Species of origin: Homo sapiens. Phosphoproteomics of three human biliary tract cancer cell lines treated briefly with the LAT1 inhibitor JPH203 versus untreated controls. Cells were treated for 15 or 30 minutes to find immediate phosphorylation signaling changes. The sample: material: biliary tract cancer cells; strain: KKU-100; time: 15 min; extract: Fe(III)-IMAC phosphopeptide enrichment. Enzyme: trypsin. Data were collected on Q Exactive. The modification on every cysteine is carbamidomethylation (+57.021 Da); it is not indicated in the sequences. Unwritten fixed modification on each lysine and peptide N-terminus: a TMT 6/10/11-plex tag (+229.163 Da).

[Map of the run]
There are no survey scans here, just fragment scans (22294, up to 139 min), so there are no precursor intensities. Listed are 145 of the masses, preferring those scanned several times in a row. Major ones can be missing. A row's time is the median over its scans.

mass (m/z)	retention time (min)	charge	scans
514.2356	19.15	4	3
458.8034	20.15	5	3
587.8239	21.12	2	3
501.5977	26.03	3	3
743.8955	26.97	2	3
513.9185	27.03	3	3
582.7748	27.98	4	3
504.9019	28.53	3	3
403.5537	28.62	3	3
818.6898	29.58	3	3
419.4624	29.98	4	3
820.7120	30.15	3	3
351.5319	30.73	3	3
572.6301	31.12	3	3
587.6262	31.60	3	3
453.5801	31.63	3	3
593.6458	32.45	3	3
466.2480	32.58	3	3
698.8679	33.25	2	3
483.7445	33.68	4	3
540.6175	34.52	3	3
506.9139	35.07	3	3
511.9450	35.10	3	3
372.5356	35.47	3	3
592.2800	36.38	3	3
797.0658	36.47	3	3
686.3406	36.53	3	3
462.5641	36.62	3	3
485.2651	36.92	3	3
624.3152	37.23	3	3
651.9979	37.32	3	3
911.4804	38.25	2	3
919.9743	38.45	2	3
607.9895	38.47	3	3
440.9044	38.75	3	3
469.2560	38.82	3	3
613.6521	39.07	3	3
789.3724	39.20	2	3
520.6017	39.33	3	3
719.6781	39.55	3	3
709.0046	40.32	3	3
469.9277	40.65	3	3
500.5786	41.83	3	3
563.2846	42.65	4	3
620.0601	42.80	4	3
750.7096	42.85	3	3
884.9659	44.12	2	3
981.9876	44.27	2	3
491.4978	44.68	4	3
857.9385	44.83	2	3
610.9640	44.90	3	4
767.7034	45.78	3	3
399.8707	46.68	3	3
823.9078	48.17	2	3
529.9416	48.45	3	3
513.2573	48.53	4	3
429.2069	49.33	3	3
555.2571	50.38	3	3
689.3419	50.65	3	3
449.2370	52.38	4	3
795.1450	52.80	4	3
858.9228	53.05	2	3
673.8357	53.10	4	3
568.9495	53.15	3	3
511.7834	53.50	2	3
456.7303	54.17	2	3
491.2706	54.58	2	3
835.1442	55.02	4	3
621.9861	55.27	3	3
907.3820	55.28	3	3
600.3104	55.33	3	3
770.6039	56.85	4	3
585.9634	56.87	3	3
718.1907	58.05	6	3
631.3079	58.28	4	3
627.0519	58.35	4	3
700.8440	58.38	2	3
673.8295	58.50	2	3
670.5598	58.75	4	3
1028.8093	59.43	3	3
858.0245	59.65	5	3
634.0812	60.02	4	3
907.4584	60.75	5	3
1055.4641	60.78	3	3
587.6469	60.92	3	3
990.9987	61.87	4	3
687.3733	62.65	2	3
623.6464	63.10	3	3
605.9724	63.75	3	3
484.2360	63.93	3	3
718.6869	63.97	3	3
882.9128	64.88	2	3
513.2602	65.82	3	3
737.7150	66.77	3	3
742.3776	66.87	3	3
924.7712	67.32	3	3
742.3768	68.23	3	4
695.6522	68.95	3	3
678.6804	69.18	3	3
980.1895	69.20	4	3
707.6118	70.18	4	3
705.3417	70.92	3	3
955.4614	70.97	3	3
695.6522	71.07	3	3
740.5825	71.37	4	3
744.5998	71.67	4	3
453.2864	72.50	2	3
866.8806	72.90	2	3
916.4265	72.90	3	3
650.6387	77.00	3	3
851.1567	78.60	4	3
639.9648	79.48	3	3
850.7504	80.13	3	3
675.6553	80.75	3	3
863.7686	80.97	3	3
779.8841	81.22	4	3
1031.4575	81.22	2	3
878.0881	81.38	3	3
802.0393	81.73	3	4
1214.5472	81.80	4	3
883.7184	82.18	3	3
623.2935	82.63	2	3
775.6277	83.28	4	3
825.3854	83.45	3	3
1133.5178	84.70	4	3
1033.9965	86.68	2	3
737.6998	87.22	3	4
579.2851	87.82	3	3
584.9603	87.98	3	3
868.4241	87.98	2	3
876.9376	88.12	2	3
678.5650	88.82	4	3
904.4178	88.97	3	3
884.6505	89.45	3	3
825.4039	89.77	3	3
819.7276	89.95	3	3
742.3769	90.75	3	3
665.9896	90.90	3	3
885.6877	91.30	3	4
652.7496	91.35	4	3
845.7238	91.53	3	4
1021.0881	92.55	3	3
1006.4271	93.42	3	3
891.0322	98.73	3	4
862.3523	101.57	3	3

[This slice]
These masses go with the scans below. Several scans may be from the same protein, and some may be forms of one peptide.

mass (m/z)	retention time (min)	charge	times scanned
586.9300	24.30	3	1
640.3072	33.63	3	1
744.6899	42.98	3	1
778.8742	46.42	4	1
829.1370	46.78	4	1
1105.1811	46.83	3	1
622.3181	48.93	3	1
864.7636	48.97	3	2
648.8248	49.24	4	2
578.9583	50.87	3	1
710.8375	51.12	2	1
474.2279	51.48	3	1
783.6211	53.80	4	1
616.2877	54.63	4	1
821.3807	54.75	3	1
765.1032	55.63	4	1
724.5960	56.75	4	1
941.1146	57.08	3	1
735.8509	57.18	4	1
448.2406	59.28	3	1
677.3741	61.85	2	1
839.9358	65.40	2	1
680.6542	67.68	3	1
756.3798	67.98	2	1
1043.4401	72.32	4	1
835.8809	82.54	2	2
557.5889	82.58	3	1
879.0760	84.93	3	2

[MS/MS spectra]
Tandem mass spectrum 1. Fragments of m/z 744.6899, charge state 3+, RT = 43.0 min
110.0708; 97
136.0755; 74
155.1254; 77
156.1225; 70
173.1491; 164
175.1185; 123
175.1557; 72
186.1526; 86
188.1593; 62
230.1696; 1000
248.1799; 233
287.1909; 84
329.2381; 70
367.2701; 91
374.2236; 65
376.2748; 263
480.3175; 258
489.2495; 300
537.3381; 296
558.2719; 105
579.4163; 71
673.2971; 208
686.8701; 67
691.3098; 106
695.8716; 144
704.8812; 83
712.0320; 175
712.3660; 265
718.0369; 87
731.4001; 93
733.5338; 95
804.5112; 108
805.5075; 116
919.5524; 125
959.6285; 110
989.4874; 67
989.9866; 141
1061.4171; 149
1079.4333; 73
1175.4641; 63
Explained peaks:
376.27 → y1
733.53 → y2
367.27 → y2 2+
959.63 → y4
480.32 → y4 2+
537.34 → y5 2+
731.40 → y9 2+
287.19 → b1
374.22 → b2
489.25 → b3
558.27 → b4-H3PO4
673.30 → b5-H3PO4
1061.42 → b9-H3PO4
1175.46 → b10-H3PO4
712.03 → parent-H3PO4 3+
230.17 → tag ion
712.37 → parent-H3PO4 3+ M+1
Leading candidate: GSDS[Phospho]DSEGDNPEKK
Estimated probability: 65%
Next best: GSDSDS[Phospho]EGDNPEKK (35%)
The site of the modification is ambiguous.
Protein: Vacuolar protein sorting-associated protein 4A (VPS4A, Q9UN37)

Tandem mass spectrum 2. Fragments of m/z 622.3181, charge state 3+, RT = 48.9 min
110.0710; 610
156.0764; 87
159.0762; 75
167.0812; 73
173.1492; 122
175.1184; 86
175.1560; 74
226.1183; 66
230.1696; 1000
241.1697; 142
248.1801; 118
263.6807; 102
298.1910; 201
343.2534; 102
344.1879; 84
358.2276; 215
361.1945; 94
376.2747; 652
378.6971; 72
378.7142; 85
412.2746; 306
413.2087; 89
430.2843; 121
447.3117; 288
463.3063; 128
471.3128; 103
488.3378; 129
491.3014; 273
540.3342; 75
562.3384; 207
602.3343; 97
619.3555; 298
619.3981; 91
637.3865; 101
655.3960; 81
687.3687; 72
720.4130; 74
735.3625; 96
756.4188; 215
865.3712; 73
Explained peaks:
376.27 → y1
491.30 → y2
619.36 → y3
756.42 → y4
378.71 → y4 2+
343.25 → b1
735.36 → b4
602.33 → y3-NH3
412.27 → b2-H3PO4
637.39 → b4-H3PO4
865.37 → b5-NH3
226.12 → internal-PQ
110.07 → Imm-H
230.17 → tag ion
Leading candidate: LS[Phospho]PQM[Oxidation]QVHQDK
Estimated probability: 99%
Protein: Nucleosome-remodeling factor subunit BPTF (BPTF, Q12830)

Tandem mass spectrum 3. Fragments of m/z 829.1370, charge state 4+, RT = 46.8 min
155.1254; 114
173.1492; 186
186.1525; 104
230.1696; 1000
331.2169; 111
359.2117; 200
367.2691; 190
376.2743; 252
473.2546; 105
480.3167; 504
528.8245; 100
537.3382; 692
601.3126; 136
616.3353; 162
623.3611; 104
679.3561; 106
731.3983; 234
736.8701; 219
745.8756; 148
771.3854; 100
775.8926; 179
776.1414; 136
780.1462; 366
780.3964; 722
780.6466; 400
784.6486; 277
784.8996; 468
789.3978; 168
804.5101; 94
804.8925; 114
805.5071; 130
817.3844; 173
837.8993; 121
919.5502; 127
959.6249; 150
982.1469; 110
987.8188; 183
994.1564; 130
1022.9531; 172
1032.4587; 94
Explained peaks:
376.27 → y1
367.27 → y2 2+
959.62 → y4
480.32 → y4 2+
537.34 → y5 2+
623.36 → y7 2+
771.39 → y9 2+
359.21 → b1
473.25 → b2
601.31 → b3
817.38 → b5
616.34 → b7 2+
528.82 → y5-NH3 2+
679.36 → b9-H3PO4 2+
736.87 → b10-H3PO4 2+
837.90 → b12-H3PO4 2+
331.22 → a1
230.17 → tag ion
Leading candidate: ENQSEGKGS[Phospho]DSDS[Phospho]EGDNPEKK
Estimated probability: 55%
Next best: ENQSEGKGS[Phospho]DS[Phospho]DSEGDNPEKK (35%); ENQSEGKGSDS[Phospho]DS[Phospho]EGDNPEKK (5%)
The site of the modification is ambiguous.
Protein: Vacuolar protein sorting-associated protein 4A (VPS4A, Q9UN37)

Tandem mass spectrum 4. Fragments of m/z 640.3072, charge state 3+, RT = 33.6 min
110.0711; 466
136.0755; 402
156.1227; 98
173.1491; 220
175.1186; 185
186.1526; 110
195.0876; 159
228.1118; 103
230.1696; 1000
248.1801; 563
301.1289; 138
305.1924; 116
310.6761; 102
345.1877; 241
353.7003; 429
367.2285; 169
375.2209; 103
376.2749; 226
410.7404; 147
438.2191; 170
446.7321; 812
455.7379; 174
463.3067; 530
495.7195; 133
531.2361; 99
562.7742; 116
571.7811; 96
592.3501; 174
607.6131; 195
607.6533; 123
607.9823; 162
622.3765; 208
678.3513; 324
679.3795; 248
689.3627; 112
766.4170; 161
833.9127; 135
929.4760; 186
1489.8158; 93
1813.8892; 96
Explained peaks:
376.27 → y1
463.31 → y2
592.35 → y3
679.38 → y4
766.42 → y5
929.48 → y6
367.23 → b1
495.72 → b6 2+
310.68 → b3-NH3 2+
353.70 → b4-H3PO4 2+
446.73 → b6-H3PO4 2+
571.78 → b8-H3PO4 2+
110.07 → Imm-H
136.08 → Imm-Y
230.17 → tag ion
Leading candidate: HRNS[Phospho]ADYSSESK
Estimated probability: 99%
Protein: Transducin-like enhancer protein 4 (TLE4, Q04727)

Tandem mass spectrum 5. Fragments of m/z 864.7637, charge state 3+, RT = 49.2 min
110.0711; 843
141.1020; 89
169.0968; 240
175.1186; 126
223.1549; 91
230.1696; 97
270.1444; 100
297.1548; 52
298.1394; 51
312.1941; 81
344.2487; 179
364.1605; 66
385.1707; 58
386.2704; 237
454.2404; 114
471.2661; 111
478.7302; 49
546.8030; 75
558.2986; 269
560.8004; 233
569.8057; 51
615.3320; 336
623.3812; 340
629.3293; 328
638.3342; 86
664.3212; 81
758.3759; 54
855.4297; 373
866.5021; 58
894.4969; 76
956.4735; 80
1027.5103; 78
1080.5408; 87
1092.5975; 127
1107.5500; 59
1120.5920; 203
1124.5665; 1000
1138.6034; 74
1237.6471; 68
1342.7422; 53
Explained peaks:
175.12 → y1
471.27 → y4
558.30 → y5
758.38 → y7
855.43 → y8
956.47 → y9
1027.51 → y10
1124.57 → y11
1237.65 → y12
386.27 → b1
454.24 → y4-NH3
1107.55 → y11-NH3
623.38 → b4-H3PO4
312.19 → b4-H3PO4 2+
894.50 → b7-H3PO4
1120.59 → b9-H3PO4
560.80 → b9-H3PO4 2+
629.33 → b10-H3PO4 2+
141.10 → internal-PA-CO
169.10 → internal-PA
270.14 → internal-PAT
297.15 → internal-PAQ
298.14 → internal-PAE
364.16 → internal-PEH
385.17 → internal-PAES
110.07 → Imm-H
230.17 → tag ion
Leading candidate: RPAS[Phospho]PSSPEHLPATPAESPAQR
Estimated probability: 95%
Protein: Sin3 histone deacetylase corepressor complex component SDS3 (SUDS3, Q9H7L9)

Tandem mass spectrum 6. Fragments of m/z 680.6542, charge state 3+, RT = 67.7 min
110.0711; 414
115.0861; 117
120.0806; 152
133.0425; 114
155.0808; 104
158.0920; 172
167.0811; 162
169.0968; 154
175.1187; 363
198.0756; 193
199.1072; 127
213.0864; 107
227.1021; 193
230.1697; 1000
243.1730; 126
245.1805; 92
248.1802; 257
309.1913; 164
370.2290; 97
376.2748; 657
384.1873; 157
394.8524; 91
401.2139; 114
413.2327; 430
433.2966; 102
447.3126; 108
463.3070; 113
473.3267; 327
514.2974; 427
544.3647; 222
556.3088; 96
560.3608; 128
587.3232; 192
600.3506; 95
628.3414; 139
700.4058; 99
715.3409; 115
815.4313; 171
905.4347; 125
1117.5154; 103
Explained peaks:
175.12 → y1
401.21 → y3
514.30 → y4
905.43 → y7
1117.52 → y9
243.17 → b2 2+
158.09 → y1-NH3
384.19 → y3-NH3
628.34 → b3-NH3
413.23 → b5-H3PO4 2+
120.08 → Imm-F
133.04 → Imm-C(cam)
230.17 → tag ion
Leading candidate: VRCPT[Phospho]PDFEDLPER
Estimated probability: 90%
Protein: Protein FAM161A (FAM161A, Q3B820)

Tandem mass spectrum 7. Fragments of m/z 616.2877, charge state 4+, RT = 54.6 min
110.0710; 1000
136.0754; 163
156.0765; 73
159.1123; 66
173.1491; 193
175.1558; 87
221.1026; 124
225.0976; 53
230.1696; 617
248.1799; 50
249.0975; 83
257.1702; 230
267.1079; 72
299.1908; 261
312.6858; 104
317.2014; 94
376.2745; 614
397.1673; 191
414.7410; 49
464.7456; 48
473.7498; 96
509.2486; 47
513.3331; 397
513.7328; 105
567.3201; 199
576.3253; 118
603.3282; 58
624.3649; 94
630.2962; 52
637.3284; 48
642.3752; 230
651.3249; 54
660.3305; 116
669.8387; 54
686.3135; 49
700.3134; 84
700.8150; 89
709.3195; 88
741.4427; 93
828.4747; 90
Explained peaks:
376.27 → y1
513.33 → y2
257.17 → y2 2+
642.38 → y3
741.44 → y4
828.47 → y5
414.74 → y5 2+
397.17 → b1
624.36 → y3-H2O
312.69 → y3-H2O 2+
513.73 → b7-H3PO4 2+
700.31 → b10-H3PO4 2+
225.10 → internal-HS
249.10 → internal-EH-H2O
267.11 → internal-EH
110.07 → Imm-H
136.08 → Imm-Y
230.17 → tag ion
700.82 → b10-H3PO4 2+ M+1
Leading candidate: S[Phospho]PYGSRS[Phospho]PFEHSVEHK
Estimated probability: 70%
Next best: S[Phospho]PYGS[Phospho]RSPFEHSVEHK (15%); S[Phospho]PY[Phospho]GSRSPFEHSVEHK (10%)
The site of the modification is ambiguous.
Protein: Chromodomain-helicase-DNA-binding protein 1 (CHD1, O14646)

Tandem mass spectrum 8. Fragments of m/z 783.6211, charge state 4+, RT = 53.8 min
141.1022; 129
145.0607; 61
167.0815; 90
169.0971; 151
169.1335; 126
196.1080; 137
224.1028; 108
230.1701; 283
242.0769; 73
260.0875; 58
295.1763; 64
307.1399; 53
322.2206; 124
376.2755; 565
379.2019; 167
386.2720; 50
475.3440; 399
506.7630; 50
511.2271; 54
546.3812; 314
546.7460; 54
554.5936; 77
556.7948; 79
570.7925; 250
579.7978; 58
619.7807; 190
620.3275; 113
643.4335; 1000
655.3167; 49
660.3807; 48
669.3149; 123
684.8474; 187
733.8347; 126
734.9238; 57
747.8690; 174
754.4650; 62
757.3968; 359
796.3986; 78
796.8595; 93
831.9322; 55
Explained peaks:
376.28 → y1
475.34 → y2
546.38 → y3
643.43 → y4
322.22 → y4 2+
386.27 → b1
619.78 → b9 2+
669.31 → b10 2+
733.83 → b11 2+
754.47 → y5-NH3
757.40 → b5-H3PO4
379.20 → b5-H3PO4 2+
511.23 → b7-H2O 2+
506.76 → b8-H3PO4 2+
546.75 → b8-H2O 2+
570.79 → b9-H3PO4 2+
620.33 → b10-H3PO4 2+
684.85 → b11-H3PO4 2+
796.86 → b13-H3PO4 2+
141.10 → internal-PA-CO
145.06 → internal-GS
169.10 → internal-PA
242.08 → internal-GSD-H2O
260.09 → internal-GSD
230.17 → tag ion
Leading candidate: RACAS[Phospho]PSAQVEGS[Phospho]PVAGSDGSQPAVK
Estimated probability: 85%
Protein: Leucine-rich repeat and WD repeat-containing protein 1 (LRWD1, Q9UFC0)

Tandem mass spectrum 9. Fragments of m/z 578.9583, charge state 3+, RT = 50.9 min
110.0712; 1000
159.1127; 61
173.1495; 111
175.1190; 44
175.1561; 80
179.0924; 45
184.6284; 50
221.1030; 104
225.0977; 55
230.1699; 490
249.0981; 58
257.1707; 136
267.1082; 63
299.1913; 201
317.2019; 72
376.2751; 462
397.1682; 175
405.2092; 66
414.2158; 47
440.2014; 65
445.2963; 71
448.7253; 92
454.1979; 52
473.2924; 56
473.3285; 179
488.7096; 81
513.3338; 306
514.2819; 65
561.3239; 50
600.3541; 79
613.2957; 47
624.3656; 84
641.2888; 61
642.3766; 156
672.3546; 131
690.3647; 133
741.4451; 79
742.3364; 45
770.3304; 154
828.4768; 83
Explained peaks:
376.28 → y1
513.33 → y2
257.17 → y2 2+
642.38 → y3
741.45 → y4
828.48 → y5
397.17 → b1
641.29 → b3
770.33 → b4
454.20 → b5 2+
624.37 → y3-H2O
672.35 → b4-H3PO4
405.21 → b5-H3PO4 2+
448.73 → b6-H3PO4 2+
488.71 → b6-H2O 2+
613.30 → a3
742.34 → a4
225.10 → internal-HS
249.10 → internal-EH-H2O
267.11 → internal-EH
110.07 → Imm-H
230.17 → tag ion
Leading candidate: S[Phospho]PFEHSVEHK
Estimated probability: 99%
Protein: Chromodomain-helicase-DNA-binding protein 1 (CHD1, O14646)

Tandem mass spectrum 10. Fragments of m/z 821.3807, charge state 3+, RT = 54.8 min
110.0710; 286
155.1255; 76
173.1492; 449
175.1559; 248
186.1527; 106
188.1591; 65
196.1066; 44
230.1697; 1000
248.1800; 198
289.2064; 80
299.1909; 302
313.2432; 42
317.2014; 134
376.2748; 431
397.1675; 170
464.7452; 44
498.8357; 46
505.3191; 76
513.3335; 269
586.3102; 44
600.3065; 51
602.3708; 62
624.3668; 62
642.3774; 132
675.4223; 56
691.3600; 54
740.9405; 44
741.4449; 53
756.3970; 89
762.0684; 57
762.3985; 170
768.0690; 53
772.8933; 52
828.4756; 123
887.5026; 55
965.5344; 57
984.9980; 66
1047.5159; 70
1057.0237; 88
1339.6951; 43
Against scan 9, the neutral mass is about 727.27 Da heavier. The peaks in common include scan 9's b1, y1, y2, y3, y4 and y5.
Explained peaks:
376.27 → y1
513.33 → y2
642.38 → y3
741.44 → y4
828.48 → y5
965.53 → y6
397.17 → b1
624.37 → y3-H2O
110.07 → Imm-H
230.17 → tag ion
Leading candidate: S[Phospho]PYGSRS[Phospho]PFEHSVEHK
Estimated probability: 55%
Next best: S[Phospho]PYGS[Phospho]RSPFEHSVEHK (15%); S[Phospho]PY[Phospho]GSRSPFEHSVEHK (10%)
The site of the modification is ambiguous.
Protein: Chromodomain-helicase-DNA-binding protein 1 (CHD1, O14646), if the peptide is right

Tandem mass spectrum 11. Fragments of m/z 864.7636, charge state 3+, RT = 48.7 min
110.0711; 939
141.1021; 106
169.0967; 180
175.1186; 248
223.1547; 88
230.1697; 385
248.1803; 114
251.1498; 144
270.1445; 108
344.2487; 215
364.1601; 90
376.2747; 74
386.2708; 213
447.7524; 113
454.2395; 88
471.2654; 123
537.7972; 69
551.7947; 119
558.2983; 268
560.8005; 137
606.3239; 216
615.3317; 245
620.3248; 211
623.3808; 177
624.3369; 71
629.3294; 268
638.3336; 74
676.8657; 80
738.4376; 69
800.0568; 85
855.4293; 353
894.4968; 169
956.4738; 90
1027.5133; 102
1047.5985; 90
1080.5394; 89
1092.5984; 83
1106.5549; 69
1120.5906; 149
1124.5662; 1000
Explained peaks:
175.12 → y1
471.27 → y4
558.30 → y5
855.43 → y8
956.47 → y9
1027.51 → y10
1124.57 → y11
386.27 → b1
738.44 → b5
454.24 → y4-NH3
1106.55 → y11-H2O
623.38 → b4-H2O
894.50 → b7-H3PO4
447.75 → b7-H3PO4 2+
1120.59 → b9-H3PO4
560.80 → b9-H3PO4 2+
629.33 → b10-H3PO4 2+
141.10 → internal-PA-CO
169.10 → internal-PA
223.15 → internal-HL-CO
251.15 → internal-HL
270.14 → internal-PAT
364.16 → internal-PEH
110.07 → Imm-H
230.17 → tag ion
Leading candidate: RPASPSS[Phospho]PEHLPATPAESPAQR
Estimated probability: 45%
Next best: RPAS[Phospho]PSSPEHLPATPAESPAQR (40%); RPASPS[Phospho]SPEHLPATPAESPAQR (10%)
The site of the modification is ambiguous.
Protein: Sin3 histone deacetylase corepressor complex component SDS3 (SUDS3, Q9H7L9)

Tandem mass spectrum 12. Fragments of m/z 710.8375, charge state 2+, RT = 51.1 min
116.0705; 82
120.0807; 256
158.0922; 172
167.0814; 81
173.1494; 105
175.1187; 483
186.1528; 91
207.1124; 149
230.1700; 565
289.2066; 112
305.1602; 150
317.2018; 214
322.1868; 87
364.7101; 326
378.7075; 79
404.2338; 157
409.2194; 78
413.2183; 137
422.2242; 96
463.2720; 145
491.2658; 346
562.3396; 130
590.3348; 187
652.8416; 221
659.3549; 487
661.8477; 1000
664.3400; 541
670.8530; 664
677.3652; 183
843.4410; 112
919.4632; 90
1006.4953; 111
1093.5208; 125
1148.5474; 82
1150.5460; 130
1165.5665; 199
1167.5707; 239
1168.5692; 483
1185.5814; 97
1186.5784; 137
Explained peaks:
175.12 → y1
322.19 → y2
409.22 → y3
664.34 → y6
317.20 → b1
404.23 → b2
491.27 → b3
590.33 → b4
158.09 → y1-NH3
305.16 → y2-NH3
919.46 → y9-H3PO4
1006.50 → y10-H3PO4
659.35 → b5-H3PO4
843.44 → b7-H3PO4
289.21 → a1
463.27 → a3
562.34 → a4
661.85 → parent-H3PO4 2+
120.08 → Imm-F
230.17 → tag ion
Leading candidate: SSSVS[Phospho]PSASFR
Estimated probability: 98%
Protein: Transducin-like enhancer protein 4 (TLE4, Q04727)

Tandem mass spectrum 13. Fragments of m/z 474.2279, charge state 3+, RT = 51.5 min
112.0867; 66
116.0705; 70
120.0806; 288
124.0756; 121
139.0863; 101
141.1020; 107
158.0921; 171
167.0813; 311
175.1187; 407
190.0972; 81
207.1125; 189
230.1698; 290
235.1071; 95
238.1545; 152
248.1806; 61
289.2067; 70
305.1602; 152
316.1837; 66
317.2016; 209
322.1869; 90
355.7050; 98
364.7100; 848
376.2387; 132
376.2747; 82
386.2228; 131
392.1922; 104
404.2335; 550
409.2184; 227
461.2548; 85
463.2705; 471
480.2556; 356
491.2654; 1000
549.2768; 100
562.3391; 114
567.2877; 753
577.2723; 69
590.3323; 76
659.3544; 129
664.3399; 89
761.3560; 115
The same neutral mass as scan 12, in a different charge state and at about the same time. The peaks in common include scan 12's b1, b2, b3, b4, y1, y2, y3 and y6.
Explained peaks:
175.12 → y1
322.19 → y2
409.22 → y3
480.26 → y4
567.29 → y5
664.34 → y6
317.20 → b1
404.23 → b2
491.27 → b3
590.33 → b4
158.09 → y1-NH3
305.16 → y2-NH3
392.19 → y3-NH3
549.28 → y5-H2O
386.22 → b2-H2O
659.35 → b5-H3PO4
289.21 → a1
376.24 → a2
463.27 → a3
562.34 → a4
207.11 → internal-SF-CO
235.11 → internal-SF
112.09 → Imm-R-NH3
120.08 → Imm-F
230.17 → tag ion
Leading candidate: SSSVS[Phospho]PSASFR
Estimated probability: 99%
Protein: Transducin-like enhancer protein 4 (TLE4, Q04727)

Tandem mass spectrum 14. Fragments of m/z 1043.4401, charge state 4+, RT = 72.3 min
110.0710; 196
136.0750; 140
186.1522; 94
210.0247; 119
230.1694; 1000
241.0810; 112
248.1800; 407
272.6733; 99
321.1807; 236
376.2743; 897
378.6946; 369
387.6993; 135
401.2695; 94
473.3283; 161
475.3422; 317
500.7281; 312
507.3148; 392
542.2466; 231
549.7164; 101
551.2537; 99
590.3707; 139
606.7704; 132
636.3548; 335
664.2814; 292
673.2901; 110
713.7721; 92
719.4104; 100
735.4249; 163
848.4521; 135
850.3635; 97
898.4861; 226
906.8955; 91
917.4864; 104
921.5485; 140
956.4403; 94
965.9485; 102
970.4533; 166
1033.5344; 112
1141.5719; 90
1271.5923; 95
Explained peaks:
376.27 → y1
507.31 → y2
636.35 → y3
735.42 → y4
898.49 → y5
1271.59 → y8
549.72 → b7 2+
321.18 → b4-H3PO4 2+
378.69 → b5-H3PO4 2+
500.73 → b7-H3PO4 2+
551.25 → b8-H3PO4 2+
673.29 → b10-H3PO4 2+
110.07 → Imm-H
136.08 → Imm-Y
230.17 → tag ion
Leading candidate: GRES[Phospho]DEDTEDAS[Phospho]ET[Phospho]DLAKHDEEDYVEMK
Estimated probability: 85%
Protein: Sin3 histone deacetylase corepressor complex component SDS3 (SUDS3, Q9H7L9)

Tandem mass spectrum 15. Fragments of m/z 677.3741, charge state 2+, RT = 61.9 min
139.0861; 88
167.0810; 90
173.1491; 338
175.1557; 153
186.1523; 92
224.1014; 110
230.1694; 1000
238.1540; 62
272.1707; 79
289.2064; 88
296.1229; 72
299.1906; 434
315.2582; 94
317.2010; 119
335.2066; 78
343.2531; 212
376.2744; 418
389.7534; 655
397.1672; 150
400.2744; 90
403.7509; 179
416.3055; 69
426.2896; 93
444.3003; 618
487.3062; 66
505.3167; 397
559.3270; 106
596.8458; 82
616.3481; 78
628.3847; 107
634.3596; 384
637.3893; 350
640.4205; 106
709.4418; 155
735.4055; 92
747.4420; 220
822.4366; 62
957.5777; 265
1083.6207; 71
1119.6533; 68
Explained peaks:
376.27 → y1
505.32 → y2
634.36 → y3
747.44 → y4
957.58 → y6
397.17 → b1
487.31 → y2-H2O
616.35 → y3-H2O
628.38 → parent-H3PO4 2+
230.17 → tag ion
Leading candidate: S[Phospho]PILEEK
Estimated probability: 99%
Protein: Nucleosome-remodeling factor subunit BPTF (BPTF, Q12830)

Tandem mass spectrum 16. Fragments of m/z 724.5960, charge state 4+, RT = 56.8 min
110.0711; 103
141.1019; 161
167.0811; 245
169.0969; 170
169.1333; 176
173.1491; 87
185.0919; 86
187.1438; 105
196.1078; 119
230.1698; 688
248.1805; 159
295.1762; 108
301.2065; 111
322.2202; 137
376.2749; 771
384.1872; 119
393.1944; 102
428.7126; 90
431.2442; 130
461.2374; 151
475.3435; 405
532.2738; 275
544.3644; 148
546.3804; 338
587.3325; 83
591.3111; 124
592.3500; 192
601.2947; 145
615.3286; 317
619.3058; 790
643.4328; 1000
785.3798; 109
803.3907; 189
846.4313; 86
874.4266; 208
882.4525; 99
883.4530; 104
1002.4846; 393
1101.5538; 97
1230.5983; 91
Compared with scan 8, the neutral mass is about 236.10 Da lighter. The peaks in common include scan 8's y1, y2, y3, y4 and y4 2+.
Explained peaks:
376.27 → y1
475.34 → y2
546.38 → y3
643.43 → y4
322.22 → y4 2+
301.21 → b1
461.24 → b2
532.27 → b3
619.31 → b4
803.39 → b6
874.43 → b7
1002.48 → b8
1101.55 → b9
1230.60 → b10
601.29 → b4-H2O
785.38 → b6-H2O
591.31 → a4
846.43 → a7
141.10 → internal-PA-CO
167.08 → internal-SP-H2O
169.10 → internal-PA
185.09 → internal-SP
384.19 → internal-PSAQ
230.17 → tag ion
Leading candidate: ACASPSAQVEGS[Phospho]PVAGSDGSQPAVK
Estimated probability: 70%
Next best: ACASPSAQVEGSPVAGS[Phospho]DGSQPAVK (15%); ACASPSAQVEGSPVAGSDGS[Phospho]QPAVK (10%)
The site of the modification is ambiguous.
Protein: Leucine-rich repeat and WD repeat-containing protein 1 (LRWD1, Q9UFC0)

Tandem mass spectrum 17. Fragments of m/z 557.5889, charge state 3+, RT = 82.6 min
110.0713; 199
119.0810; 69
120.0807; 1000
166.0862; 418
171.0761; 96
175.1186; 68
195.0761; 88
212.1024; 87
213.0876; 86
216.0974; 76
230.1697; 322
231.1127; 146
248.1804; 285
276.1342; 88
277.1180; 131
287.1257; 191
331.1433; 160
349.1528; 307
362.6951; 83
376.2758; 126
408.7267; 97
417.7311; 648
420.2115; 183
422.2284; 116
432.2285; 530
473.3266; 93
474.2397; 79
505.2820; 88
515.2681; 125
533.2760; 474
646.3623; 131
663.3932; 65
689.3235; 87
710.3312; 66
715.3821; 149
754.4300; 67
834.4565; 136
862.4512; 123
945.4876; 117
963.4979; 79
Explained peaks:
166.09 → y1
432.23 → b2
533.28 → b3
646.36 → b4
276.13 → y2-H2O
277.12 → y2-NH3
515.27 → b3-H2O
715.38 → b5-H3PO4
862.45 → b6-H3PO4
963.50 → b7-H3PO4
505.28 → a3
216.10 → internal-SQ
120.08 → Imm-F
230.17 → tag ion
Leading candidate: SDTIS[Phospho]FTQTSQF
Estimated probability: 75%
Next best: SDTISFT[Phospho]QTSQF (10%); SDTISFTQT[Phospho]SQF (5%); SDTISFTQTS[Phospho]QF (5%)
The site of the modification is ambiguous.
Protein: Excitatory amino acid transporter 3 (SLC1A1, P43005)

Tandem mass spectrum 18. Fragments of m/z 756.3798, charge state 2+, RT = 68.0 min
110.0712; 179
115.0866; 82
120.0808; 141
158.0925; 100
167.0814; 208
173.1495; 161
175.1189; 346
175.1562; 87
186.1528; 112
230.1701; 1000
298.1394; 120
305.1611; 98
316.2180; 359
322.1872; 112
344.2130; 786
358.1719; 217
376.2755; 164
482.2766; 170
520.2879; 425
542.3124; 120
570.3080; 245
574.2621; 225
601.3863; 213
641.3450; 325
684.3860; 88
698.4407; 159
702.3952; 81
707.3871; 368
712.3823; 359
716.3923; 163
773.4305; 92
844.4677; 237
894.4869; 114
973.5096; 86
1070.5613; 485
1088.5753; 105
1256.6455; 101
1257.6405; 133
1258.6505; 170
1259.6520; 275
Explained peaks:
175.12 → y1
322.19 → y2
520.29 → y4
344.21 → b1
570.31 → b3
641.35 → b4
712.38 → b5
158.09 → y1-NH3
305.16 → y2-NH3
702.40 → y6-H3PO4
773.43 → y7-H3PO4
844.47 → y8-H3PO4
973.51 → y9-H3PO4
1070.56 → y10-H3PO4
894.49 → b7-H3PO4
316.22 → a1
542.31 → a3
684.39 → a5
707.39 → parent-H3PO4 2+
298.14 → internal-PEA
120.08 → Imm-F
230.17 → tag ion
Leading candidate: NPEAALS[Phospho]PTFR
Estimated probability: 99%
Protein: N(6)-adenosine-methyltransferase catalytic subunit METTL3 (METTL3, Q86U44)

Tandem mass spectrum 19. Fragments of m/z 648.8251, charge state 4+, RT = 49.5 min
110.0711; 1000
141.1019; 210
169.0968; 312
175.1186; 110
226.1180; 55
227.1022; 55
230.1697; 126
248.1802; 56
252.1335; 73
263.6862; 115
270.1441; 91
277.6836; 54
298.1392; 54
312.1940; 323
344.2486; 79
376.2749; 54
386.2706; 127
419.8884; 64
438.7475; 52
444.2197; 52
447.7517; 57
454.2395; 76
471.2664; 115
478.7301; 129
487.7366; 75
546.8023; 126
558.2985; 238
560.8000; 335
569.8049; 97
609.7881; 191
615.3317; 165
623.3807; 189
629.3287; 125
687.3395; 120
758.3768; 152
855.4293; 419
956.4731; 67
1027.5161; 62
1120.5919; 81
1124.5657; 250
The same neutral mass as scan 5, in a different charge state and at about the same time. Shared peaks include that scan's y1, y4, y5, y7, y8, y9, y10 and y11.
Explained peaks:
175.12 → y1
471.27 → y4
558.30 → y5
687.34 → y6
758.38 → y7
855.43 → y8
956.47 → y9
1027.52 → y10
1124.57 → y11
386.27 → b1
277.68 → b3 2+
609.79 → b9 2+
454.24 → y4-NH3
623.38 → b4-H3PO4
312.19 → b4-H3PO4 2+
444.22 → b6-H2O 2+
447.75 → b7-H3PO4 2+
487.74 → b7-H2O 2+
1120.59 → b9-H3PO4
560.80 → b9-H3PO4 2+
629.33 → b10-H3PO4 2+
141.10 → internal-PA-CO
169.10 → internal-PA
227.10 → internal-PE
252.13 → internal-PAT-H2O
270.14 → internal-PAT
298.14 → internal-PAE
110.07 → Imm-H
230.17 → tag ion
Leading candidate: RPAS[Phospho]PSSPEHLPATPAESPAQR
Estimated probability: 95%
Protein: Sin3 histone deacetylase corepressor complex component SDS3 (SUDS3, Q9H7L9)

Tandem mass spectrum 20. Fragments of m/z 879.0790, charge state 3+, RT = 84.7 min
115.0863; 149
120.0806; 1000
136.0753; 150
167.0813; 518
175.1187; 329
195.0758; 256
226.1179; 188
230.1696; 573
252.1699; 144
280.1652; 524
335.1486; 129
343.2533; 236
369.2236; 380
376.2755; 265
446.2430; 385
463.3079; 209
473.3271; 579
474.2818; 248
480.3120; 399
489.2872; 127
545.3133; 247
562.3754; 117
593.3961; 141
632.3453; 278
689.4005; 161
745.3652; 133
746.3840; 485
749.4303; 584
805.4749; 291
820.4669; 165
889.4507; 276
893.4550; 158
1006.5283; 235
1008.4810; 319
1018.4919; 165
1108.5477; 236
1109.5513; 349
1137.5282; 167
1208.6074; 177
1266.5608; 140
Explained peaks:
175.12 → y1
474.28 → y3
889.45 → y8
1018.49 → y9
343.25 → b1
480.31 → b2
593.40 → b3
805.47 → b5-H3PO4
230.17 → tag ion
Leading candidate: LHLET[Phospho]PQPS[Phospho]PQEGGSVDIWR
Estimated probability: 90%
Protein: Cdc42 effector protein 2 (CDC42EP2, O14613)

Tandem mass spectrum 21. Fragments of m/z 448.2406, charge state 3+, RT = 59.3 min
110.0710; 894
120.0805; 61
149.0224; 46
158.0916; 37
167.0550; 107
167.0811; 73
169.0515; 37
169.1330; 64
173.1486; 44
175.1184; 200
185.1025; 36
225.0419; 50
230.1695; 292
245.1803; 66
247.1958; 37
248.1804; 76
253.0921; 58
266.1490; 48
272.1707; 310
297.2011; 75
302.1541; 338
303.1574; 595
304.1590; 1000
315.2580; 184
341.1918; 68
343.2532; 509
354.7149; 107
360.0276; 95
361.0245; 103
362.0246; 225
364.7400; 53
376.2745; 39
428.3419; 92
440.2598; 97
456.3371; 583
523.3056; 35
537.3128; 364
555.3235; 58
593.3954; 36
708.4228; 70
Explained peaks:
175.12 → y1
272.17 → y2
343.25 → b1
456.34 → b2
593.40 → b3
297.20 → b3 2+
708.42 → b4
354.71 → b4 2+
158.09 → y1-NH3
341.19 → y3-H3PO4
440.26 → y4-H3PO4
537.31 → y5-H3PO4
315.26 → a1
428.34 → a2
253.09 → internal-HD
110.07 → Imm-H
230.17 → tag ion
Leading candidate: LIHDPVS[Phospho]PR
Estimated probability: 99%
Protein: Lysine-specific demethylase 2A (KDM2A, Q9Y2K7)

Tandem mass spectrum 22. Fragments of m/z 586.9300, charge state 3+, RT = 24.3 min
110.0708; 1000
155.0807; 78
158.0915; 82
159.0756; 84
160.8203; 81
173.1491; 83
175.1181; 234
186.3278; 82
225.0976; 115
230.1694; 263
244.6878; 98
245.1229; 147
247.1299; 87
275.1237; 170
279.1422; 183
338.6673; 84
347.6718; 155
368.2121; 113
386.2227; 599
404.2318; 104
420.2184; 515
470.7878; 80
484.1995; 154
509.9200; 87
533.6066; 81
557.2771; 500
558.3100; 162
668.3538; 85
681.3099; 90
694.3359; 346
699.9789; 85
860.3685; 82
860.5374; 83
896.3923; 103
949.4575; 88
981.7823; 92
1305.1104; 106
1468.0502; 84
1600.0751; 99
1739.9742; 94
Explained peaks:
175.12 → y1
420.22 → y4
557.28 → y5
279.14 → y5 2+
694.34 → y6
347.67 → y6 2+
896.39 → y8
484.20 → b2
158.09 → y1-NH3
245.12 → y2-NH3
338.67 → y6-H2O 2+
386.22 → b2-H3PO4
668.35 → b6-H3PO4
155.08 → internal-PG
159.08 → internal-SA
225.10 → internal-HS
247.13 → internal-HH-CO
275.12 → internal-HH
110.07 → Imm-H
230.17 → tag ion
Leading candidate: SS[Phospho]PGAGPSDHHSASR
Estimated probability: 85%
Next best: S[Phospho]SPGAGPSDHHSASR (10%)
The site of the modification is ambiguous.
Protein: Lysine-specific demethylase 2A (KDM2A, Q9Y2K7)

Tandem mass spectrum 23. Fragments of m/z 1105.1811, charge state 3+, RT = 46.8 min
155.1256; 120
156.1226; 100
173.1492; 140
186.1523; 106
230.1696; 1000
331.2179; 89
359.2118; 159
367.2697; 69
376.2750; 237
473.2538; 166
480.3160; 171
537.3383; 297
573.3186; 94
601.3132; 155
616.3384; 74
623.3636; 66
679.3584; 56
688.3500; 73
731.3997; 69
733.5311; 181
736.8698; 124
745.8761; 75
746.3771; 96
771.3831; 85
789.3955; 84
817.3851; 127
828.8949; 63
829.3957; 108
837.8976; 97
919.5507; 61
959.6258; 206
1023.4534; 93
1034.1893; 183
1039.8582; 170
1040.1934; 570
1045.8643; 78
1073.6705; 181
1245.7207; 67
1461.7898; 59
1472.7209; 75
Explained peaks:
376.28 → y1
733.53 → y2
367.27 → y2 2+
959.63 → y4
480.32 → y4 2+
1073.67 → y5
537.34 → y5 2+
1245.72 → y7
623.36 → y7 2+
1461.79 → y9
731.40 → y9 2+
359.21 → b1
473.25 → b2
601.31 → b3
688.35 → b4
817.39 → b5
616.34 → b7 2+
679.36 → b9-H3PO4 2+
736.87 → b10-H3PO4 2+
331.22 → a1
573.32 → a3
789.40 → a5
230.17 → tag ion
Leading candidate: ENQSEGKGS[Phospho]DS[Phospho]DSEGDNPEKK
Estimated probability: 55%
Next best: ENQSEGKGS[Phospho]DSDS[Phospho]EGDNPEKK (35%)
The site of the modification is ambiguous.
Protein: Vacuolar protein sorting-associated protein 4A (VPS4A, Q9UN37)

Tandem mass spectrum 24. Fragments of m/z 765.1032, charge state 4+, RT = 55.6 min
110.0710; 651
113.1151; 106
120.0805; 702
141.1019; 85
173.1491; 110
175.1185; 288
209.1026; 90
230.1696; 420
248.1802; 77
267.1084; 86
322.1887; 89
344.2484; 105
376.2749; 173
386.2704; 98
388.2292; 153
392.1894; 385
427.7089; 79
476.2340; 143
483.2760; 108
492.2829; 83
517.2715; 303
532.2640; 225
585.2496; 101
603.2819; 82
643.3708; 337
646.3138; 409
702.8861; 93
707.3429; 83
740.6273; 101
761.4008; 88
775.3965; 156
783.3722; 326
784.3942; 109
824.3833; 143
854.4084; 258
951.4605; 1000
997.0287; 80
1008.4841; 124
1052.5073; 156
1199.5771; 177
Explained peaks:
175.12 → y1
388.23 → y3
517.27 → y4
646.31 → y5
783.37 → y6
392.19 → y6 2+
854.41 → y7
427.71 → y7 2+
951.46 → y8
476.23 → y8 2+
1052.51 → y9
1199.58 → y10
386.27 → b1
643.37 → b4-H3PO4
322.19 → b4-H3PO4 2+
532.26 → b7-H3PO4 2+
824.38 → b13-H3PO4 2+
209.10 → internal-AH
267.11 → internal-HE
585.25 → internal-PPSSSE
110.07 → Imm-H
120.08 → Imm-F
230.17 → tag ion
Leading candidate: RTSS[Phospho]PRS[Phospho]PPSSSEIFTPAHEENVR
Estimated probability: 60%
Next best: RT[Phospho]SSPRS[Phospho]PPSSSEIFTPAHEENVR (10%); RTS[Phospho]SPRS[Phospho]PPSSSEIFTPAHEENVR (10%)
The site of the modification is ambiguous.
Protein: Mapk-regulated corepressor-interacting protein 1 (MCRIP1, C9JLW8), if the peptide is right

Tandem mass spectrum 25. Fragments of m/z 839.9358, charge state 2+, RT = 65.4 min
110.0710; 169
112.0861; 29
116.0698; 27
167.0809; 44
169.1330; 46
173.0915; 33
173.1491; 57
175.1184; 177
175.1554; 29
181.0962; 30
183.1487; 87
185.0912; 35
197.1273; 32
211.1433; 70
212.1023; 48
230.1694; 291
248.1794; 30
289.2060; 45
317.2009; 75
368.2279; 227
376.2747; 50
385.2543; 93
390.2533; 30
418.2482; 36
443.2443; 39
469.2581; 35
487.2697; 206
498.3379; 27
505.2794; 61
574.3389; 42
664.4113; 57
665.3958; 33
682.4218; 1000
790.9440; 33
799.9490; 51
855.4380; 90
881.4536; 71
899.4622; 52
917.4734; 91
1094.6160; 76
Explained peaks:
175.12 → y1
385.25 → y3
498.34 → y4
682.42 → y6
1094.62 → y10
317.20 → b1
418.25 → b2
368.23 → y3-NH3
664.41 → y6-H2O
665.40 → y6-NH3
487.27 → b3-H3PO4
899.46 → b7-H3PO4
289.21 → a1
390.25 → a2
790.94 → parent-H3PO4 2+
167.08 → internal-PS-H2O
169.13 → internal-PV-CO
183.15 → internal-IP-CO
185.09 → internal-PS
197.13 → internal-PV
211.14 → internal-IP
112.09 → Imm-R-NH3
230.17 → tag ion
Leading candidate: STS[Phospho]PVTDPSIPIR
Estimated probability: 90%
Next best: STSPVT[Phospho]DPSIPIR (5%)
The site of the modification is ambiguous.
Protein: ETS-related transcription factor Elf-4 (ELF4, Q99607)

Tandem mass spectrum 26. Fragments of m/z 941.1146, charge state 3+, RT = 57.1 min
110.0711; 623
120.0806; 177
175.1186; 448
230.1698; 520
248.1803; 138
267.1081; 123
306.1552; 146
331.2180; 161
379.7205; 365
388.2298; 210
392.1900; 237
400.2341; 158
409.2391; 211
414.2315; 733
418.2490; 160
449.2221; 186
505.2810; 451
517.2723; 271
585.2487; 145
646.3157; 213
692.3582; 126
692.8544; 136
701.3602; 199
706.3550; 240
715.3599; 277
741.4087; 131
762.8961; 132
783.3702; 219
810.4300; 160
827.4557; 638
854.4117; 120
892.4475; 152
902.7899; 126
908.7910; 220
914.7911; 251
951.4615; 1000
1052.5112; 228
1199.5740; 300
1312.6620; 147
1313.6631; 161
Explained peaks:
175.12 → y1
388.23 → y3
517.27 → y4
646.32 → y5
783.37 → y6
392.19 → y6 2+
854.41 → y7
951.46 → y8
1052.51 → y9
1199.57 → y10
1312.66 → y11
331.22 → b1
418.25 → b2
505.28 → b3
379.72 → b5 2+
400.23 → b2-H2O
741.41 → b5-NH3
827.46 → b6-H3PO4
414.23 → b6-H3PO4 2+
706.36 → b12-H3PO4 2+
762.90 → b13-H3PO4 2+
267.11 → internal-HE
306.16 → internal-PAH
585.25 → internal-PPSSSE
110.07 → Imm-H
120.08 → Imm-F
230.17 → tag ion
1313.66 → y11 M+1
Leading candidate: TSSPRS[Phospho]PPSSSEIFTPAHEENVR
Estimated probability: 95%
Protein: Mapk-regulated corepressor-interacting protein 1 (MCRIP1, C9JLW8)

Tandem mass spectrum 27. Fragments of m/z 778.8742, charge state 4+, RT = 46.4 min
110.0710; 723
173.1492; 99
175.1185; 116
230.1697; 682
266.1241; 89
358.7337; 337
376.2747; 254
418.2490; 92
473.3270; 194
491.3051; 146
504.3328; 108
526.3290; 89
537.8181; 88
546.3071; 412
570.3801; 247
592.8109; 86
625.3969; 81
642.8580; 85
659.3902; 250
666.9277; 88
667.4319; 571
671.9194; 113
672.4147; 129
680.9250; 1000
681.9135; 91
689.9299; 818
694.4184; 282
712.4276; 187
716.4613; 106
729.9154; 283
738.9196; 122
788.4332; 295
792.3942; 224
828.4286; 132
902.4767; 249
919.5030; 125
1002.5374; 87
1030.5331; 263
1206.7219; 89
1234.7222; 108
Explained peaks:
175.12 → y1
716.46 → y4
358.73 → y4 2+
418.25 → b2
546.31 → b3
659.39 → b4
788.43 → b5
902.48 → b6
1030.53 → b7
1002.54 → a7
110.07 → Imm-H
230.17 → tag ion
Leading candidate: STQIENQHQGAQDTSDLM[Oxidation]S[Phospho]PSKR
Estimated probability: 65%
Next best: STQIENQHQGAQDTS[Phospho]DLM[Oxidation]SPSKR (10%); STQIENQHQGAQDT[Phospho]SDLM[Oxidation]SPSKR (10%)
The site of the modification is ambiguous.
Protein: Integrator complex subunit 10 (INTS10, Q9NVR2)

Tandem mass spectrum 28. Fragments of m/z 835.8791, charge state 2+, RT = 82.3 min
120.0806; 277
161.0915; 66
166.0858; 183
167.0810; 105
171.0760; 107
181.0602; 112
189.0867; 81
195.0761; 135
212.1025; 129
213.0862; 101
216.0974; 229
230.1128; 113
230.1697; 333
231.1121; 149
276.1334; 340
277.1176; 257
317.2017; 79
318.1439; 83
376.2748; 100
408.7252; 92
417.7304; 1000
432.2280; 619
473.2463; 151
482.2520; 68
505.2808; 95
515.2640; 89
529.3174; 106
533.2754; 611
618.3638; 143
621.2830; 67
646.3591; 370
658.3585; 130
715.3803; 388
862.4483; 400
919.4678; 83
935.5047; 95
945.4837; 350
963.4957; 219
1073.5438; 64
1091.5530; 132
Explained peaks:
166.09 → y1
317.20 → b1
432.23 → b2
533.28 → b3
646.36 → b4
276.13 → y2-H2O
277.12 → y2-NH3
515.26 → b3-H2O
715.38 → b5-H3PO4
862.45 → b6-H3PO4
963.50 → b7-H3PO4
1091.55 → b8-H3PO4
505.28 → a3
618.36 → a4
161.09 → internal-TS-CO
171.08 → internal-TS-H2O
189.09 → internal-TS
212.10 → internal-TQ-H2O
216.10 → internal-SQ
230.11 → internal-TQ
120.08 → Imm-F
230.17 → tag ion
Leading candidate: SDTIS[Phospho]FTQTSQF
Estimated probability: 90%
Next best: SDTISFT[Phospho]QTSQF (5%)
The site of the modification is ambiguous.
Protein: Excitatory amino acid transporter 3 (SLC1A1, P43005)

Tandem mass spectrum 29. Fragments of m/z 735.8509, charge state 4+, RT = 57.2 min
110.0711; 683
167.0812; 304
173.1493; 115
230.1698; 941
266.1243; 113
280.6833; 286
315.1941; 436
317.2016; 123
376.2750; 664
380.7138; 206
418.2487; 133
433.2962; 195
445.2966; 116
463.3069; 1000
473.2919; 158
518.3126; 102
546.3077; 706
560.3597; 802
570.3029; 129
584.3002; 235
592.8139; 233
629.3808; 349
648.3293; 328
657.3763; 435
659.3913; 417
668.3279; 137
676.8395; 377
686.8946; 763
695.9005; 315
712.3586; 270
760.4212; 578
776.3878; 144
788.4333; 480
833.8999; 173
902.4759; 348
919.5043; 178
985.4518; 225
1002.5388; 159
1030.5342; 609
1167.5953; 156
Explained peaks:
376.28 → y1
463.31 → y2
560.36 → y3
280.68 → y3 2+
317.20 → b1
418.25 → b2
546.31 → b3
659.39 → b4
788.43 → b5
902.48 → b6
1030.53 → b7
1167.60 → b8
584.30 → b8 2+
648.33 → b9 2+
676.84 → b10 2+
712.36 → b11 2+
776.39 → b12 2+
833.90 → b13 2+
985.45 → b16 2+
445.30 → y2-H2O
629.38 → y4-H3PO4
315.19 → y4-H3PO4 2+
760.42 → y5-H3PO4
380.71 → y5-H3PO4 2+
668.33 → b10-NH3 2+
518.31 → a3
1002.54 → a7
266.12 → internal-QH
110.07 → Imm-H
230.17 → tag ion
Leading candidate: STQIENQHQGAQDTSDLMS[Phospho]PSK
Estimated probability: 99%
Protein: Integrator complex subunit 10 (INTS10, Q9NVR2)

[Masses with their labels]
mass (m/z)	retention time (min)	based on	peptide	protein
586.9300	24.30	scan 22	SS[Phospho]PGAGPSDHHSASR (site uncertain)	KDM2A
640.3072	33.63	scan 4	HRNS[Phospho]ADYSSESK	TLE4
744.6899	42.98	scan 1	GSDS[Phospho]DSEGDNPEKK (site uncertain)	VPS4A
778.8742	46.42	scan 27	STQIENQHQGAQDTSDLM[Oxidation]S[Phospho]PSKR (site uncertain)	INTS10
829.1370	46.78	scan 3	ENQSEGKGS[Phospho]DSDS[Phospho]EGDNPEKK (site uncertain)	VPS4A
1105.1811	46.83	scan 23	ENQSEGKGS[Phospho]DS[Phospho]DSEGDNPEKK (site uncertain)	VPS4A
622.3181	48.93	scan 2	LS[Phospho]PQM[Oxidation]QVHQDK	BPTF
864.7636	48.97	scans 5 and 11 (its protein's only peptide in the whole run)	RPAS[Phospho]PSSPEHLPATPAESPAQR	SUDS3 (rests on one peptide)
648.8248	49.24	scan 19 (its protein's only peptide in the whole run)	RPAS[Phospho]PSSPEHLPATPAESPAQR	SUDS3 (rests on one peptide)
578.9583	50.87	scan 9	S[Phospho]PFEHSVEHK	CHD1
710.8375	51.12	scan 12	SSSVS[Phospho]PSASFR	TLE4
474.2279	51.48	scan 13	SSSVS[Phospho]PSASFR	TLE4
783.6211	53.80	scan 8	RACAS[Phospho]PSAQVEGS[Phospho]PVAGSDGSQPAVK	LRWD1
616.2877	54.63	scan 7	S[Phospho]PYGSRS[Phospho]PFEHSVEHK (site uncertain)	CHD1
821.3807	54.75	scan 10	S[Phospho]PYGSRS[Phospho]PFEHSVEHK (uncertain)	CHD1, if the peptide is right
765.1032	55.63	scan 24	RTSS[Phospho]PRS[Phospho]PPSSSEIFTPAHEENVR (uncertain)	MCRIP1, if the peptide is right
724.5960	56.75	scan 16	ACASPSAQVEGS[Phospho]PVAGSDGSQPAVK (site uncertain)	LRWD1
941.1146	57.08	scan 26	TSSPRS[Phospho]PPSSSEIFTPAHEENVR	MCRIP1
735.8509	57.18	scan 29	STQIENQHQGAQDTSDLMS[Phospho]PSK	INTS10
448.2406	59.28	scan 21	LIHDPVS[Phospho]PR	KDM2A
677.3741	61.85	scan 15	S[Phospho]PILEEK	BPTF
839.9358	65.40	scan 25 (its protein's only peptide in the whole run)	STS[Phospho]PVTDPSIPIR (site uncertain)	ELF4 (rests on one peptide)
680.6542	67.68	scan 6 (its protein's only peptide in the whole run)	VRCPT[Phospho]PDFEDLPER	FAM161A (rests on one peptide)
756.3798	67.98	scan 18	NPEAALS[Phospho]PTFR	METTL3
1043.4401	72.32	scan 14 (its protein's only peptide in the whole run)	GRES[Phospho]DEDTEDAS[Phospho]ET[Phospho]DLAKHDEEDYVEMK	SUDS3 (rests on one peptide)
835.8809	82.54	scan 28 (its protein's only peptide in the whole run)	SDTIS[Phospho]FTQTSQF (site uncertain)	SLC1A1 (rests on one peptide)
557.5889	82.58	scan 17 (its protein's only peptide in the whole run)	SDTIS[Phospho]FTQTSQF (site uncertain)	SLC1A1 (rests on one peptide)
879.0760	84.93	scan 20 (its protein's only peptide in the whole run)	LHLET[Phospho]PQPS[Phospho]PQEGGSVDIWR	CDC42EP2 (rests on one peptide)

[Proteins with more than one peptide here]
- Scans 1, 3 and 23: 2 peptides of Vacuolar protein sorting-associated protein 4A (VPS4A, Q9UN37). These scans cover residues 87-107 of its 437 residues.
- Scans 2 and 15: 2 peptides of Nucleosome-remodeling factor subunit BPTF (BPTF, Q12830). These scans cover residues 216-222 and 2369-2379 of its 3046 residues.
- Scans 4, 12 and 13: 2 peptides of Transducin-like enhancer protein 4 (TLE4, Q04727). These scans cover residues 204-214 and 219-230 of its 773 residues.
- Scans 5, 11, 14 and 19: 2 peptides of Sin3 histone deacetylase corepressor complex component SDS3 (SUDS3, Q9H7L9). These scans cover residues 42-69 and 231-252 of its 328 residues.
- Scans 7 and 9: 2 peptides of Chromodomain-helicase-DNA-binding protein 1 (CHD1, O14646). These scans cover residues 1683-1698 of its 1710 residues. Scan 10 may belong here too.
- Scans 8 and 16: 2 peptides of Leucine-rich repeat and WD repeat-containing protein 1 (LRWD1, Q9UFC0). These scans cover residues 247-272 of its 647 residues.
- Scans 21 and 22: 2 peptides of Lysine-specific demethylase 2A (KDM2A, Q9Y2K7). These scans cover residues 725-733 and 739-753 of its 1162 residues.
- Scans 27 and 29: 2 peptides of Integrator complex subunit 10 (INTS10, Q9NVR2). These scans cover residues 213-235 of its 710 residues.